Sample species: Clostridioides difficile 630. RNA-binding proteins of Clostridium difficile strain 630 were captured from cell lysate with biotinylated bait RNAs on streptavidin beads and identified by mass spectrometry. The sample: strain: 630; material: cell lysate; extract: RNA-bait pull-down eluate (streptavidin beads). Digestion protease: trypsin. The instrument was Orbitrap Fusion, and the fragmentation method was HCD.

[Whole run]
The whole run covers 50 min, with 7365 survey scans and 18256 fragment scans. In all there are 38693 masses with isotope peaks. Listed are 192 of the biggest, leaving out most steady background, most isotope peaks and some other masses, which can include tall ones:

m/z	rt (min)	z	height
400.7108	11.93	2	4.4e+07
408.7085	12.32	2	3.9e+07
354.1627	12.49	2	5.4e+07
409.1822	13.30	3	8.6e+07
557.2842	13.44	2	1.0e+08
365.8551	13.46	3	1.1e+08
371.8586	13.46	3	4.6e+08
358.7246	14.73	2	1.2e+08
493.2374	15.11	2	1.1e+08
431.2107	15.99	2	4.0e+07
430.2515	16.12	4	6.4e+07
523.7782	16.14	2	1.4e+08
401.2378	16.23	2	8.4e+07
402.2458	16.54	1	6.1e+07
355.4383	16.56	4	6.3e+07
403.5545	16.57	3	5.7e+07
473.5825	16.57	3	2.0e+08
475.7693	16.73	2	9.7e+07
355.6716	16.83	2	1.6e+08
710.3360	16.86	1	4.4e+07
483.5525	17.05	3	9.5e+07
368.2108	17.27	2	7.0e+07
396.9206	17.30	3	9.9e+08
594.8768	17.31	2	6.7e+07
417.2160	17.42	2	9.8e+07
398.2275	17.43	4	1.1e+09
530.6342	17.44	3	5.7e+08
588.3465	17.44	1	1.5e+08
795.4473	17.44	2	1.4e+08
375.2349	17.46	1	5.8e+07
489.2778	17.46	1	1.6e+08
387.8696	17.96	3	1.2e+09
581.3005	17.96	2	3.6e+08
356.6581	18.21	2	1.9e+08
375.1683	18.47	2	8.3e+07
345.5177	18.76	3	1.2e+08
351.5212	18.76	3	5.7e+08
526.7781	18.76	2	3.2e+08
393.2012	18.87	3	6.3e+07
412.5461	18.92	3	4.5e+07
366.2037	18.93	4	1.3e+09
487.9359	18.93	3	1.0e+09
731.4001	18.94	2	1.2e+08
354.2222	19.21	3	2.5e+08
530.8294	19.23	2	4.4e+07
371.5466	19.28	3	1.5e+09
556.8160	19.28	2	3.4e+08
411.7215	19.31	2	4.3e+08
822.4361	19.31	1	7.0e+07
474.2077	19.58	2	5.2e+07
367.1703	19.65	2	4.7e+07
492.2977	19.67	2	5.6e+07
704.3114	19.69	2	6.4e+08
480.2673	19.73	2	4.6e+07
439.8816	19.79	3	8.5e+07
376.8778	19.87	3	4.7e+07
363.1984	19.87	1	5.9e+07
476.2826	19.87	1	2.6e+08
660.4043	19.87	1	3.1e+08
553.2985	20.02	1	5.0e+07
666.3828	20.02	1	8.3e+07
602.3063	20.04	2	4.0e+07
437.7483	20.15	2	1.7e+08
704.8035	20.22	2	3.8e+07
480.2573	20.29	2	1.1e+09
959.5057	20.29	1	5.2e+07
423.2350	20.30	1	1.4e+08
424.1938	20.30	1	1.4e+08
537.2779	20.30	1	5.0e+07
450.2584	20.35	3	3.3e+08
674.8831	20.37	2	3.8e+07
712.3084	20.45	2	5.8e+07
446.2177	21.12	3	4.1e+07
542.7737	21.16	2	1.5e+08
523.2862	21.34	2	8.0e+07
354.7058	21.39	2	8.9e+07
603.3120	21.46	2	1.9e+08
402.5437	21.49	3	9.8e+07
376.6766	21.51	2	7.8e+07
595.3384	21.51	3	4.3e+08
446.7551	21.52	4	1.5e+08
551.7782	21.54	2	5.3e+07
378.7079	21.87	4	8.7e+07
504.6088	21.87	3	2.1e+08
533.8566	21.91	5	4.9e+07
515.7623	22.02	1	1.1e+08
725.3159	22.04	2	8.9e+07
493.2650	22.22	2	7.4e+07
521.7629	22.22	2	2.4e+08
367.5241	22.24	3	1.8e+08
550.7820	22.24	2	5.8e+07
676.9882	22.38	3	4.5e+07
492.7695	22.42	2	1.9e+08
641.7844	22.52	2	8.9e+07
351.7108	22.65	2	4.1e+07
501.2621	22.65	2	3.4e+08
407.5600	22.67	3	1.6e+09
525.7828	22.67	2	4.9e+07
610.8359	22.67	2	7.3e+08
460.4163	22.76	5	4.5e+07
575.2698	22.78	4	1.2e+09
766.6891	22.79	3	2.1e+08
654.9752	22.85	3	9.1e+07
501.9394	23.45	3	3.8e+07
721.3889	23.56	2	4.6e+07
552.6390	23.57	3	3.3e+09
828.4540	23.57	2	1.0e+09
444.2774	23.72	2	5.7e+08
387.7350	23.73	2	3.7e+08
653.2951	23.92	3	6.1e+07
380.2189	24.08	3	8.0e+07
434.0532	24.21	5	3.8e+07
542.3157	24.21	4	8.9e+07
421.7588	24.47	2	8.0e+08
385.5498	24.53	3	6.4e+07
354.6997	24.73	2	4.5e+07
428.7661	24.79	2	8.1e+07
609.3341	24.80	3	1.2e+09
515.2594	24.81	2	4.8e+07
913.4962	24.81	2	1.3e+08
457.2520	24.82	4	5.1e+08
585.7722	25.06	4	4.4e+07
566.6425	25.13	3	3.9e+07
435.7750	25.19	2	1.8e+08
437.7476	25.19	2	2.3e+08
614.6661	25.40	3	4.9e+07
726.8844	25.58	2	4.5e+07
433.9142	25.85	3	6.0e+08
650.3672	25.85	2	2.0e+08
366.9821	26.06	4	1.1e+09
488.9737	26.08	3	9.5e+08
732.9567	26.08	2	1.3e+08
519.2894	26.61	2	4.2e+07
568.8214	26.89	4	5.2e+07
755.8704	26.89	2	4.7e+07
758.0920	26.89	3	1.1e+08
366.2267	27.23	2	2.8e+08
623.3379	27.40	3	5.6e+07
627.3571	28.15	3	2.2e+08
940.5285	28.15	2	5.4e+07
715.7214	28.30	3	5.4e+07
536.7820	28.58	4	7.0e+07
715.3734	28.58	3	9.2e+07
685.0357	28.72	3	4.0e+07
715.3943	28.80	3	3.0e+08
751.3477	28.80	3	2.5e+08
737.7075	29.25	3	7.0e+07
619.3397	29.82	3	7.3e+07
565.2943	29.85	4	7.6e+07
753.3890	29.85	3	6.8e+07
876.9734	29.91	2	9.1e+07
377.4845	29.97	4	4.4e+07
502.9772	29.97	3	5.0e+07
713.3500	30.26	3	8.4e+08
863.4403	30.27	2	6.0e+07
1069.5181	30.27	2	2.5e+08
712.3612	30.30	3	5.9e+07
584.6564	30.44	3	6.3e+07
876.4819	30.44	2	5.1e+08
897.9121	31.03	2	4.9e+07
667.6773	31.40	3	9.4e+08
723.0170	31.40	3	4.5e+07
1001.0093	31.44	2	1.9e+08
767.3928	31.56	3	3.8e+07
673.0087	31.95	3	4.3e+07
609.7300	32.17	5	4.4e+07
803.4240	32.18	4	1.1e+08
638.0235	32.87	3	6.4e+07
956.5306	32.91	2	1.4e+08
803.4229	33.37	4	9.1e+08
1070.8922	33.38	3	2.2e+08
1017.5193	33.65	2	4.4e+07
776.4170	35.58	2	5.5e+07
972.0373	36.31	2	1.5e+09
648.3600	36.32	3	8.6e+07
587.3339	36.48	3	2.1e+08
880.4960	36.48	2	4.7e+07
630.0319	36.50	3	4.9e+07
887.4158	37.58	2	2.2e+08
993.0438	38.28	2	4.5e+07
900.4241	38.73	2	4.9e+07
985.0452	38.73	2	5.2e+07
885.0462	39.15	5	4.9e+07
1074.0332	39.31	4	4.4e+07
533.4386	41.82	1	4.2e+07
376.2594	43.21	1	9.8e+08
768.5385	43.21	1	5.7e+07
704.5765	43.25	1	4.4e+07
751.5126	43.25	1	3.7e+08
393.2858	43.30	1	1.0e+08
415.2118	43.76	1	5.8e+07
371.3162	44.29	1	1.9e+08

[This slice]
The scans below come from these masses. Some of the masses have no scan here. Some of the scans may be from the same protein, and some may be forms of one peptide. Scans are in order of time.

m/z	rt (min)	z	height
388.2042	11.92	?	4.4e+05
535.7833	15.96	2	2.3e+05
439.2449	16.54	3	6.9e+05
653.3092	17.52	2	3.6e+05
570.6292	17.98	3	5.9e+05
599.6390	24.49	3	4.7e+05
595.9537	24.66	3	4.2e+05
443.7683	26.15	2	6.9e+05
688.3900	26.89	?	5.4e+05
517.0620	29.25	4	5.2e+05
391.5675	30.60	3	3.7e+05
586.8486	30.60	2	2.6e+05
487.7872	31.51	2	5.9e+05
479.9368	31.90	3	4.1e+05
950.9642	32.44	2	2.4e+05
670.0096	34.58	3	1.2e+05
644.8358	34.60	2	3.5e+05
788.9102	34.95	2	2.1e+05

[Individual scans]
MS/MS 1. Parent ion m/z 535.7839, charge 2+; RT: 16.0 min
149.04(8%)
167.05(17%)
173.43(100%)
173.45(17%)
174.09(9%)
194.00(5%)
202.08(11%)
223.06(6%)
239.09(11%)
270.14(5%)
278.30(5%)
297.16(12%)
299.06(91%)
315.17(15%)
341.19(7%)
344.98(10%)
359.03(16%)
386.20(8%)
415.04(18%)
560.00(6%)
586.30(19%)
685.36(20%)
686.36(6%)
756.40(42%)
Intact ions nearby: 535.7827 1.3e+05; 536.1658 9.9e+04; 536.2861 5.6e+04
Peptide: NSIAVSGTHGK
Est. probability: 0.99
Source protein: UDP-N-acetylmuramate--L-alanine ligase (murC, Q181B7)
Peaks accounted for: 341.19 (y3) | 586.30 (y6) | 685.36 (y7) | 756.40 (y8) | 202.08 (b2) | 315.17 (b3) | 386.20 (b4) | 297.16 (b3-H2O) | 174.09 (a2)

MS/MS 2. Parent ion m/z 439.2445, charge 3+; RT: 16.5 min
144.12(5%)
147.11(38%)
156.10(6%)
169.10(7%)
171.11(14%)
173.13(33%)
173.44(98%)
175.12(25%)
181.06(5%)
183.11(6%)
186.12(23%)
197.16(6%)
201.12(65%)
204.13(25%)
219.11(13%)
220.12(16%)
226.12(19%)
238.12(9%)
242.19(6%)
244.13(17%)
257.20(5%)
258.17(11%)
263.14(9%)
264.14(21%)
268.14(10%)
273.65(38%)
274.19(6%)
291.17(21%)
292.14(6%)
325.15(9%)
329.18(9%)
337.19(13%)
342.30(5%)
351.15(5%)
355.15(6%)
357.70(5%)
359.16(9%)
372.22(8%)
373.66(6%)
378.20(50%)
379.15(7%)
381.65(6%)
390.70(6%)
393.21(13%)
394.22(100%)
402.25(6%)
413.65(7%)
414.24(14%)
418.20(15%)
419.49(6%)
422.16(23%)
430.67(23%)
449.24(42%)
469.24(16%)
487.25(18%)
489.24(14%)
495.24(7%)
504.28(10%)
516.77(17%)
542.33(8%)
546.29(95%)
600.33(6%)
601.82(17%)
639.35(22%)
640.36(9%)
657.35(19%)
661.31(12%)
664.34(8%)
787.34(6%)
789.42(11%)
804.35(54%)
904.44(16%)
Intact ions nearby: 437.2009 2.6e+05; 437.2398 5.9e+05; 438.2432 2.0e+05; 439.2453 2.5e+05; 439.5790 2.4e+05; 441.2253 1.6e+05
Peptide: IGIKDKDPASSGK
Est. probability: 0.99
Source protein: Transcription antiterminator, PTS operon regulator (CD630_23280, Q185K2)
Peaks accounted for: 147.11 (y1) | 204.13 (y2) | 291.17 (y3) | 378.20 (y4) | 449.24 (y5) | 546.29 (y6) | 273.65 (y6^2+) | 661.31 (y7) | 789.42 (y8) | 904.44 (y9) | 516.77 (y10^2+) | 601.82 (y12^2+) | 171.11 (b2) | 186.12 (y2-H2O) | 504.28 (b10-H2O^2+) | 359.16 (int. DKD) | 372.22 (int. KDK) | 414.24 (int. GIKD) | 487.25 (int. KDKD)

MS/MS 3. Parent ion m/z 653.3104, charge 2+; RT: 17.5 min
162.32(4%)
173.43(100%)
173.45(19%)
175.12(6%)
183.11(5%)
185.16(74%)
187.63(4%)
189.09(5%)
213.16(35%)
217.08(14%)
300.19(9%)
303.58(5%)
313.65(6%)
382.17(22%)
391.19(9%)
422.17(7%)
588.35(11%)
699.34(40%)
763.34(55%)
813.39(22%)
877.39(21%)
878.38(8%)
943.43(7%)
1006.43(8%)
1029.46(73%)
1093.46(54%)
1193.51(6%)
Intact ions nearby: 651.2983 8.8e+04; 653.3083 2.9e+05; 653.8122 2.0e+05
Peptide: IVSENPQM(+15.99)SER
Est. probability: 0.99
Source protein: Transcription antiterminator, PTS operon regulator (CD630_23280, Q185K2)
Peaks accounted for: 175.12 (y1) | 391.19 (y3) | 763.34 (y6) | 382.17 (y6^2+) | 877.39 (y7) | 1006.43 (y8) | 1093.46 (y9) | 213.16 (b2) | 300.19 (b3) | 699.34 (y6-CH4SO) | 1029.46 (y9-CH4SO) | 185.16 (a2) | 189.09 (int. SE-CO) | 217.08 (int. SE)

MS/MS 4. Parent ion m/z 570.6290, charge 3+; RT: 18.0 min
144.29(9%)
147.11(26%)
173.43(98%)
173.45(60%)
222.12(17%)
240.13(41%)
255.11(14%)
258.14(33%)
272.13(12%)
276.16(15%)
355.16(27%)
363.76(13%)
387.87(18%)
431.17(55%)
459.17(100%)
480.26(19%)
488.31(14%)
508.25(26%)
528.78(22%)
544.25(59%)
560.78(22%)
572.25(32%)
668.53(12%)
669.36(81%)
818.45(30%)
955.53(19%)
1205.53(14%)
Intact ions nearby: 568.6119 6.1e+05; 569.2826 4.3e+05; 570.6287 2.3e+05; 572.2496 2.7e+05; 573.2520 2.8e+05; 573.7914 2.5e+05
Peptide: EKDPGDIHSKDLVEK
Est. probability: 0.99
Source protein: UDP-N-acetylmuramate--L-alanine ligase (murC, Q181B7)
Peaks accounted for: 147.11 (y1) | 276.16 (y2) | 488.31 (y4) | 818.45 (y7) | 955.53 (y8) | 669.36 (y12^2+) | 258.14 (b2) | 240.13 (b2-H2O) | 355.16 (b3-H2O) | 1205.53 (b11-NH3)

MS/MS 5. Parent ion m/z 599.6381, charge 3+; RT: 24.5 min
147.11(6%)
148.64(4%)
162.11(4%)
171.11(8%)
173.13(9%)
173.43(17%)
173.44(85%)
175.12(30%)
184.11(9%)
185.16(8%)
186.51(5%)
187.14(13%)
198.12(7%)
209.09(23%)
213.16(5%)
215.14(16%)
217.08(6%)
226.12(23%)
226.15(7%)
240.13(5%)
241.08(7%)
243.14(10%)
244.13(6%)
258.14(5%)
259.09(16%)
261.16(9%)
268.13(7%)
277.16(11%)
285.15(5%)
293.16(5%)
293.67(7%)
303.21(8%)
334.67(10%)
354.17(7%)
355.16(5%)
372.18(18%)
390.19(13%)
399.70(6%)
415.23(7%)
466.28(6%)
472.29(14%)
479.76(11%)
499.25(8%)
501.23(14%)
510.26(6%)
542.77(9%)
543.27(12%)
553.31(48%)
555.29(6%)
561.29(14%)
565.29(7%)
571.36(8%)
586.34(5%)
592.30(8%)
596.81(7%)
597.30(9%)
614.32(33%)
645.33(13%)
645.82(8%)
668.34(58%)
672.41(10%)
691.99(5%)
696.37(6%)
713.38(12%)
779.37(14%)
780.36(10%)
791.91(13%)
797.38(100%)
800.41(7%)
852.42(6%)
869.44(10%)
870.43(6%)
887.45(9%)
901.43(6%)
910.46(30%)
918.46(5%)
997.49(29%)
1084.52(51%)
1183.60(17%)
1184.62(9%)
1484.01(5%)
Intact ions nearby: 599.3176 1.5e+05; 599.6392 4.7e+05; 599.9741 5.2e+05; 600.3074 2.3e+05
Peptide: NKEEIVSSIEDSYKR
Est. probability: 0.99
Source protein: S1 RNA-binding domain-containing protein (CD630_01450, Q18CN4)
Peaks accounted for: 175.12 (y1) | 303.21 (y2) | 466.28 (y3) | 553.31 (y4) | 277.16 (y4^2+) | 668.34 (y5) | 334.67 (y5^2+) | 797.38 (y6) | 910.46 (y7) | 997.49 (y8) | 499.25 (y8^2+) | 1084.52 (y9) | 542.77 (y9^2+) | 1183.60 (y10) | 592.30 (y10^2+) | 243.14 (b2) | 501.23 (b4) | 614.32 (b5) | 713.38 (b6) | 800.41 (b7) | 887.45 (b8) | 565.29 (b10^2+) | 779.37 (y6-H2O) | 780.36 (y6-NH3) | 390.19 (y6-H2O^2+) | 226.12 (b2-NH3) | 354.17 (b3-H2O) | 355.16 (b3-NH3) | 869.44 (b8-H2O) | 870.43 (b8-NH3) | 185.16 (int. IV-CO) | 213.16 (int. IV) | 240.13 (int. KE-H2O) | 241.08 (int. EE-H2O) | 258.14 (int. KE) | 259.09 (int. EE) | 543.27 (y9^2+ 13C)

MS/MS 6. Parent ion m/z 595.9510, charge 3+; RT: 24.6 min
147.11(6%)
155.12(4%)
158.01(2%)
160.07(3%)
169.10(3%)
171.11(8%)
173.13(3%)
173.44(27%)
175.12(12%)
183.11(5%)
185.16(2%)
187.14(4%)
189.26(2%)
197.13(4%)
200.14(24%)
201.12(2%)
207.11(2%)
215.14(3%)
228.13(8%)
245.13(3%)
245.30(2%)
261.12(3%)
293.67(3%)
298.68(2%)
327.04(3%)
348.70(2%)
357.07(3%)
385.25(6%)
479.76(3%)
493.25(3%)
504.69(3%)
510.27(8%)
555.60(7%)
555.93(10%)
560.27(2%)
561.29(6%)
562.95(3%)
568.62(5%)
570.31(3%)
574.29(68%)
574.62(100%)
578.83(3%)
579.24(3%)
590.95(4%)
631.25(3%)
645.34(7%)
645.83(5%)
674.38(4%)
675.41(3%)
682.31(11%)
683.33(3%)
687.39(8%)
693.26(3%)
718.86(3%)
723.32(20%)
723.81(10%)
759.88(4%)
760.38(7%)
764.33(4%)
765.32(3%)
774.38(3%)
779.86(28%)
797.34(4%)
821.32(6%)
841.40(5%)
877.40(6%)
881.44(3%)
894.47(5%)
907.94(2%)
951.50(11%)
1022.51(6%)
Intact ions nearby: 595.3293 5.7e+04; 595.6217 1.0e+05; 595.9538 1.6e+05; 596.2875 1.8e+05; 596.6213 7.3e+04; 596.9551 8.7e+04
Peptide: NIIAYREEN(+0.98)GDFTSR
Est. probability: 0.80
Competing matches: something else, 0.20
Source protein: S1 RNA-binding domain-containing protein (CD630_01450, Q18CN4), if the peptide is right
Peaks accounted for: 175.12 (y1) | 510.27 (y4) | 682.31 (y6) | 797.34 (y7) | 723.32 (y12^2+) | 779.86 (y13^2+) | 228.13 (b2) | 245.13 (y2-NH3) | 493.25 (y4-NH3) | 200.14 (a2)

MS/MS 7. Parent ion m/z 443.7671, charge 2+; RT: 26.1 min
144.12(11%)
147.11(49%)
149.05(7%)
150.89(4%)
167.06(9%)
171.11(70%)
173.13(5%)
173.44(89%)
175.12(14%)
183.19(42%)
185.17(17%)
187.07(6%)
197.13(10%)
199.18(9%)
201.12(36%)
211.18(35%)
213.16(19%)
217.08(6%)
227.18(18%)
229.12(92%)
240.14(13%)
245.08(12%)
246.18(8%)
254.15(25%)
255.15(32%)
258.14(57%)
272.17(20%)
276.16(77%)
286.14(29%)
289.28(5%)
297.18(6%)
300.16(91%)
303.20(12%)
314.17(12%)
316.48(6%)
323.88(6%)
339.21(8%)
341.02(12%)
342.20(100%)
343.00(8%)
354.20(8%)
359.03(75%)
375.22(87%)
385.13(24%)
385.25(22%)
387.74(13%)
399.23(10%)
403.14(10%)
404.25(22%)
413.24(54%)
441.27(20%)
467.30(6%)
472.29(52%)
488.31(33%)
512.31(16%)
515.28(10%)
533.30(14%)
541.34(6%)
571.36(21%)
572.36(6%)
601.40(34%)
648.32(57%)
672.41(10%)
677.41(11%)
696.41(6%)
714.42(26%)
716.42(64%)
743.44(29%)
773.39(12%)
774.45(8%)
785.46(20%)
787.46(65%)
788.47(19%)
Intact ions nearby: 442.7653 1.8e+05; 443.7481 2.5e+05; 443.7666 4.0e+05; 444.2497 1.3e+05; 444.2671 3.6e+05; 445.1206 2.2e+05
Peptide: VADLLVEK
Est. probability: 0.99
Source protein: UDP-N-acetylmuramate--L-alanine ligase (murC, Q181B7)
Peaks accounted for: 147.11 (y1) | 276.16 (y2) | 375.22 (y3) | 488.31 (y4) | 601.40 (y5) | 716.42 (y6) | 787.46 (y7) | 171.11 (b2) | 286.14 (b3) | 399.23 (b4) | 512.31 (b5) | 258.14 (a3) | 300.16 (int. ADL) | 342.20 (int. DLL) | 413.24 (int. ADLL) | 441.27 (int. DLLV)

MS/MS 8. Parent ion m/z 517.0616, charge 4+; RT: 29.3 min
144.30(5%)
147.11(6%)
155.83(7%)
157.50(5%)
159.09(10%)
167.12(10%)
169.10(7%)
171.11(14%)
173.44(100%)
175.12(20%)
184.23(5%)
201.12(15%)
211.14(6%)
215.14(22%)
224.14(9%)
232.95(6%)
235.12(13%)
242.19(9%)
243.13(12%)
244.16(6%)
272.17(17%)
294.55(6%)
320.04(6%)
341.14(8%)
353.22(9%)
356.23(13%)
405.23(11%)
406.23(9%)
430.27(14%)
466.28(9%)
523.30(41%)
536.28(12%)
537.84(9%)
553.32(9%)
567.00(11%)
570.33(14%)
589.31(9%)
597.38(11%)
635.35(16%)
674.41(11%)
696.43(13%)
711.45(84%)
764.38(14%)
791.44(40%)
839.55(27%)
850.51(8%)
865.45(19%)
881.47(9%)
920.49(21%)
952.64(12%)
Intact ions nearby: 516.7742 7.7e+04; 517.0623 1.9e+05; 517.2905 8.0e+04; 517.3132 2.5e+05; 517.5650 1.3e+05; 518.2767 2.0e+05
Peptide: VAVPHGLPENVIKPAIAIAR
Est. probability: 0.90
Source protein: Transcription antiterminator, PTS operon regulator (CD630_23280, Q185K2)
Peaks accounted for: 175.12 (y1) | 430.27 (y4) | 711.45 (y7) | 356.23 (y7^2+) | 839.55 (y8) | 952.64 (y9) | 696.43 (y13^2+) | 567.00 (y16^3+) | 171.11 (b2) | 674.41 (b7) | 597.38 (y6-NH3) | 242.19 (a3) | 341.14 (int. PEN) | 353.22 (int. PAIA)

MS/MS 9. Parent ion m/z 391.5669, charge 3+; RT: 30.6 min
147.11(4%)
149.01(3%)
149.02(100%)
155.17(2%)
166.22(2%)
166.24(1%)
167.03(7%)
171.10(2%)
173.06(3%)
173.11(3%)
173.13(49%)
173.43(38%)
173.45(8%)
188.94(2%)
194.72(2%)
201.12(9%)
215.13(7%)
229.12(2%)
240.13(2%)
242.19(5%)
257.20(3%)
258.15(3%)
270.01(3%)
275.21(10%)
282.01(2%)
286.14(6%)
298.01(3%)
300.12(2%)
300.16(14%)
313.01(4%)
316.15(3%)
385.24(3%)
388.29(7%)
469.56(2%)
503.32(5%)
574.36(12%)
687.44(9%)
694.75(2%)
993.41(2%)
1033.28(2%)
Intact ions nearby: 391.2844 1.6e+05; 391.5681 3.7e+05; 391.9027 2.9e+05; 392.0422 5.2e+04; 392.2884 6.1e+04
Peptide: SLDGIIADLKK
Est. probability: 0.99
Source protein: Transcription antiterminator, PTS operon regulator (CD630_23280, Q185K2)
Peaks accounted for: 147.11 (y1) | 275.21 (y2) | 388.29 (y3) | 503.32 (y4) | 574.36 (y5) | 687.44 (y6) | 201.12 (b2) | 316.15 (b3) | 257.20 (y2-H2O) | 173.13 (a2) | 286.14 (int. LDG) | 300.16 (int. IAD)

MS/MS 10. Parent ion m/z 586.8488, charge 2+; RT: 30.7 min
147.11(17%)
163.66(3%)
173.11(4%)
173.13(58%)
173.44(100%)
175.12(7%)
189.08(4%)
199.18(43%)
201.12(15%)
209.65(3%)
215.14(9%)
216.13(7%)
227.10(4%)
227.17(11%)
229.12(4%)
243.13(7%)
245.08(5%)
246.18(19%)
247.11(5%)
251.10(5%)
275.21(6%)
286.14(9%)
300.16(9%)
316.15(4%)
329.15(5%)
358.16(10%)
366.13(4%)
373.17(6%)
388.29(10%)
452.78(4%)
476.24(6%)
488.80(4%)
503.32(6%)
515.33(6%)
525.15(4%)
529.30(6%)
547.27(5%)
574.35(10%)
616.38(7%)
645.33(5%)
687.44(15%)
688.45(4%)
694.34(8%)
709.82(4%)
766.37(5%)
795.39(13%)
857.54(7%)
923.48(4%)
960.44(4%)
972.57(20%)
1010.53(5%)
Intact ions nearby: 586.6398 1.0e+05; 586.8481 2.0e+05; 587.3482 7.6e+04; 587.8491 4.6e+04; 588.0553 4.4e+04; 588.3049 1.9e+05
The same neutral mass as scan 9, in a different charge state and at about the same time. Recurring here: scan 9's b2, b3, y1, y2, y3, y4, y5 and y6.
Peptide: SLDGIIADLKK
Est. probability: 0.99
Source protein: Transcription antiterminator, PTS operon regulator (CD630_23280, Q185K2)
Peaks accounted for: 147.11 (y1) | 275.21 (y2) | 388.29 (y3) | 503.32 (y4) | 574.35 (y5) | 687.44 (y6) | 857.54 (y8) | 972.57 (y9) | 201.12 (b2) | 316.15 (b3) | 373.17 (b4) | 173.13 (a2) | 286.14 (int. LDG) | 300.16 (int. IAD)
Probable second peptide in the scan: LLIEDYSKTFADDVK, 3+, precursor 586.30. Ions: 227.17 (b2) | 246.18 (y2) | 476.24 (y4) | 547.27 (y5) | 694.34 (y6) | 795.39 (y7) | 923.48 (y8)

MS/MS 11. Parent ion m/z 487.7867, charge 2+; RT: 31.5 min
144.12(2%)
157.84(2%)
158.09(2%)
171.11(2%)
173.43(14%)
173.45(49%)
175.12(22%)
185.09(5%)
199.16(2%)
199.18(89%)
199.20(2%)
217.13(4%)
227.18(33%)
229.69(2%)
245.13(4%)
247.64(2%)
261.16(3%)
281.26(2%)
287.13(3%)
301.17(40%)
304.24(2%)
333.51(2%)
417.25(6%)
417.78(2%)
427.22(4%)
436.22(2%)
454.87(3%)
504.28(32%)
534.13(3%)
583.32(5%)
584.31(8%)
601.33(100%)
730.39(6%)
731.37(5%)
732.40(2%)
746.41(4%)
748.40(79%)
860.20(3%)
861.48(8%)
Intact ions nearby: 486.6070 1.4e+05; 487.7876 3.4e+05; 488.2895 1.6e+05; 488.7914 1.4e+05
Peptide: LIFPSIER
Est. probability: 0.99
Source protein: S1 RNA-binding domain-containing protein (CD630_01450, Q18CN4)
Peaks accounted for: 175.12 (y1) | 417.25 (y3) | 504.28 (y4) | 601.33 (y5) | 301.17 (y5^2+) | 748.40 (y6) | 861.48 (y7) | 227.18 (b2) | 158.09 (y1-NH3) | 287.13 (y2-NH3) | 583.32 (y5-H2O) | 584.31 (y5-NH3) | 730.39 (y6-H2O) | 731.37 (y6-NH3) | 199.18 (a2) | 185.09 (int. PS) | 217.13 (int. FP-CO) | 245.13 (int. FP) | 261.16 (int. IF) | 427.22 (int. PSIE)

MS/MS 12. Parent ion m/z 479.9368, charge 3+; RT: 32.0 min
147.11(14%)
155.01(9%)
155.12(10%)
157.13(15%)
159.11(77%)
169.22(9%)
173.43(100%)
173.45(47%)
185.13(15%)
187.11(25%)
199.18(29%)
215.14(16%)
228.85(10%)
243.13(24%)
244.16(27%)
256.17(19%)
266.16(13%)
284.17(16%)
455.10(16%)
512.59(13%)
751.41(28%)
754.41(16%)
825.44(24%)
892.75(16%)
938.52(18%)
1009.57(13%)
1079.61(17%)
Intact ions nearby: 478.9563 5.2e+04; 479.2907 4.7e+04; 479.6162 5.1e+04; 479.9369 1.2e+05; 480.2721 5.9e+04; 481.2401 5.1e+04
Peptide: SVELALADLELHK
Est. probability: 0.99
Source protein: Transcriptional regulator, GntR family (CD630_06480, Q189J4)
Peaks accounted for: 147.11 (y1) | 284.17 (y2) | 754.41 (y6) | 825.44 (y7) | 1009.57 (y9) | 187.11 (b2) | 266.16 (y2-H2O) | 159.11 (a2) | 256.17 (int. ALA)

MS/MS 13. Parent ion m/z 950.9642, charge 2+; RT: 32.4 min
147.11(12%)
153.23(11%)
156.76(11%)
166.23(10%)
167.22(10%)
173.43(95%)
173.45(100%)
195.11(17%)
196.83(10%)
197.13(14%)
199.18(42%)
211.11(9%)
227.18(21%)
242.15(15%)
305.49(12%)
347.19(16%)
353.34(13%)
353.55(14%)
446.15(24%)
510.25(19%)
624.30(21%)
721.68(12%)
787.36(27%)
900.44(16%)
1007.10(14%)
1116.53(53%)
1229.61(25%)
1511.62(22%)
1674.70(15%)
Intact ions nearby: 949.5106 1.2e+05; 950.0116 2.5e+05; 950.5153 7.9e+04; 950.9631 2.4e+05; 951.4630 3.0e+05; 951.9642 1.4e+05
Peptide: ILSDNEISEIYNYAEK
Est. probability: 0.99
Source protein: Transcription antiterminator, PTS operon regulator (CD630_23280, Q185K2)
Peaks accounted for: 147.11 (y1) | 347.19 (y3) | 510.25 (y4) | 624.30 (y5) | 787.36 (y6) | 900.44 (y7) | 1116.53 (y9) | 1229.61 (y10) | 227.18 (b2) | 199.18 (a2) | 446.15 (int. SDNE)

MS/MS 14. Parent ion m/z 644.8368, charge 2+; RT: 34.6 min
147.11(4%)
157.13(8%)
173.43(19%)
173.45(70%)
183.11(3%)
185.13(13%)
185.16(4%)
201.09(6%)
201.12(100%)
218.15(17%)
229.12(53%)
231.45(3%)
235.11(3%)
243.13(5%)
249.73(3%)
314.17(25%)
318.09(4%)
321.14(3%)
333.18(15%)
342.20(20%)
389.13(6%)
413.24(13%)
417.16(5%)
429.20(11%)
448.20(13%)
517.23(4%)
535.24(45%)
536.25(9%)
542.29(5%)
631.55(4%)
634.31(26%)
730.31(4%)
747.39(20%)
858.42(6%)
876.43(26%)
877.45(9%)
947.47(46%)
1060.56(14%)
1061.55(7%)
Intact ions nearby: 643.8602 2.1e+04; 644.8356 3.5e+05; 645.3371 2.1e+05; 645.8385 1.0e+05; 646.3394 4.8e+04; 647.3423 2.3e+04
Peptide: DIIAELVSDDAK
Est. probability: 0.99
Source protein: S1 RNA-binding domain-containing protein (CD630_01450, Q18CN4)
Peaks accounted for: 147.11 (y1) | 218.15 (y2) | 333.18 (y3) | 448.20 (y4) | 535.24 (y5) | 634.31 (y6) | 747.39 (y7) | 876.43 (y8) | 947.47 (y9) | 1060.56 (y10) | 229.12 (b2) | 342.20 (b3) | 413.24 (b4) | 542.29 (b5) | 517.23 (y5-H2O) | 858.42 (y8-H2O) | 201.12 (a2) | 157.13 (int. IA-CO) | 185.13 (int. IA) | 201.09 (int. AE) | 243.13 (int. EL) | 314.17 (int. IAE) | 318.09 (int. SDD) | 389.13 (int. SDDA) | 417.16 (int. VSDD)

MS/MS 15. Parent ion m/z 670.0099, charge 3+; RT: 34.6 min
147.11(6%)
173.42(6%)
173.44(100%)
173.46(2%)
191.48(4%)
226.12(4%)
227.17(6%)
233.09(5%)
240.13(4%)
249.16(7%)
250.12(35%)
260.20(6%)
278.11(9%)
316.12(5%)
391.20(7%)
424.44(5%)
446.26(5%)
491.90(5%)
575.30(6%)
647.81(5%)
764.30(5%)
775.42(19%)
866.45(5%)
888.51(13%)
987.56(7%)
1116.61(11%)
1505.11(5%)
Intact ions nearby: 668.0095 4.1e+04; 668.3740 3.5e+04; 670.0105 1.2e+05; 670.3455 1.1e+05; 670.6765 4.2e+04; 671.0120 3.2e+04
Peptide: NYLDEEKEVLSIEDALK
Est. probability: 0.99
Source protein: S1 RNA-binding domain-containing protein (CD630_01450, Q18CN4)
Peaks accounted for: 147.11 (y1) | 260.20 (y2) | 446.26 (y4) | 575.30 (y5) | 775.42 (y7) | 888.51 (y8) | 987.56 (y9) | 1116.61 (y10) | 278.11 (b2) | 391.20 (b3) | 764.30 (b6) | 250.12 (a2) | 316.12 (int. EDA)

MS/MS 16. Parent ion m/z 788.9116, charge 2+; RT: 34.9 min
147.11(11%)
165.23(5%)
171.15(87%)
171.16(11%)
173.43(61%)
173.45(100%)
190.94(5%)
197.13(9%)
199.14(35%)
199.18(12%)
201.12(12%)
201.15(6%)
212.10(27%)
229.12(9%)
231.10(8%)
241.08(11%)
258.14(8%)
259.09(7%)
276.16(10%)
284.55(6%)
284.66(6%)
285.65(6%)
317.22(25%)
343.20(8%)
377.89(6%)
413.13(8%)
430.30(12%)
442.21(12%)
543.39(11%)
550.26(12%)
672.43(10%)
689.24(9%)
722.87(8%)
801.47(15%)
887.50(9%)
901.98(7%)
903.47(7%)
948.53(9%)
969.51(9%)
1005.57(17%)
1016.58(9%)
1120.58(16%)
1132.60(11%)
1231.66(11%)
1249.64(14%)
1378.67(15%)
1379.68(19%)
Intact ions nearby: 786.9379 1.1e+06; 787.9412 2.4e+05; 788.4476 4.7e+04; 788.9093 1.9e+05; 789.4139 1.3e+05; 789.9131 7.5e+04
Peptide: VVEEDGFEELIGIK
Est. probability: 0.99
Source protein: Transcription antiterminator, PTS operon regulator (CD630_23280, Q185K2)
Peaks accounted for: 147.11 (y1) | 317.22 (y3) | 430.30 (y4) | 543.39 (y5) | 672.43 (y6) | 801.47 (y7) | 948.53 (y8) | 1005.57 (y9) | 1120.58 (y10) | 1249.64 (y11) | 1378.67 (y12) | 199.14 (b2) | 171.15 (a2) | 1379.68 (y12 13C)

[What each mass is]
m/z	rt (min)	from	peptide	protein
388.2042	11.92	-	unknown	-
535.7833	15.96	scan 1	NSIAVSGTHGK	murC
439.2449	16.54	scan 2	IGIKDKDPASSGK	Transcription antiterminator, PTS operon regulator (Q185K2)
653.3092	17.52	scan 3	IVSENPQM(+15.99)SER	Transcription antiterminator, PTS operon regulator (Q185K2)
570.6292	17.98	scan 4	EKDPGDIHSKDLVEK	murC
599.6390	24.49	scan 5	NKEEIVSSIEDSYKR	S1 RNA-binding domain-containing protein (Q18CN4)
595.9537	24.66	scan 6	NIIAYREEN(+0.98)GDFTSR (uncertain)	S1 RNA-binding domain-containing protein (Q18CN4), if the peptide is right
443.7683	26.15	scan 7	VADLLVEK	murC
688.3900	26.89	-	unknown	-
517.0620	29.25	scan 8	VAVPHGLPENVIKPAIAIAR	Transcription antiterminator, PTS operon regulator (Q185K2)
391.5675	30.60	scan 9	SLDGIIADLKK	Transcription antiterminator, PTS operon regulator (Q185K2)
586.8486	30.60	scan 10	SLDGIIADLKK	Transcription antiterminator, PTS operon regulator (Q185K2)
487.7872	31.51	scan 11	LIFPSIER	S1 RNA-binding domain-containing protein (Q18CN4)
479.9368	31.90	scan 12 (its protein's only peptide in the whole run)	SVELALADLELHK	Transcriptional regulator, GntR family (Q189J4) (rests on one peptide)
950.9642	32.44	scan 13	ILSDNEISEIYNYAEK	Transcription antiterminator, PTS operon regulator (Q185K2)
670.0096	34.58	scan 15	NYLDEEKEVLSIEDALK	S1 RNA-binding domain-containing protein (Q18CN4)
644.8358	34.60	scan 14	DIIAELVSDDAK	S1 RNA-binding domain-containing protein (Q18CN4)
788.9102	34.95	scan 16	VVEEDGFEELIGIK	Transcription antiterminator, PTS operon regulator (Q185K2)

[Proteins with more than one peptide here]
- Scans 1, 4 and 7: 3 peptides of UDP-N-acetylmuramate--L-alanine ligase (murC, Q181B7). These scans cover residues 103-113, 387-401 and 443-450 of its 450 residues.
- Scans 2, 3, 8, 9, 10, 13 and 16: 6 peptides of Transcription antiterminator, PTS operon regulator (CD630_23280, Q185K2). These scans cover residues 65-75, 107-119, 126-139, 429-444, 706-716 and 901-920 of its 979 residues.
- Scans 5, 11, 14 and 15: 4 peptides of S1 RNA-binding domain-containing protein (CD630_01450, Q18CN4). These scans cover residues 141-157, 161-172 and 256-278 of its 713 residues. Scan 6 may belong here too.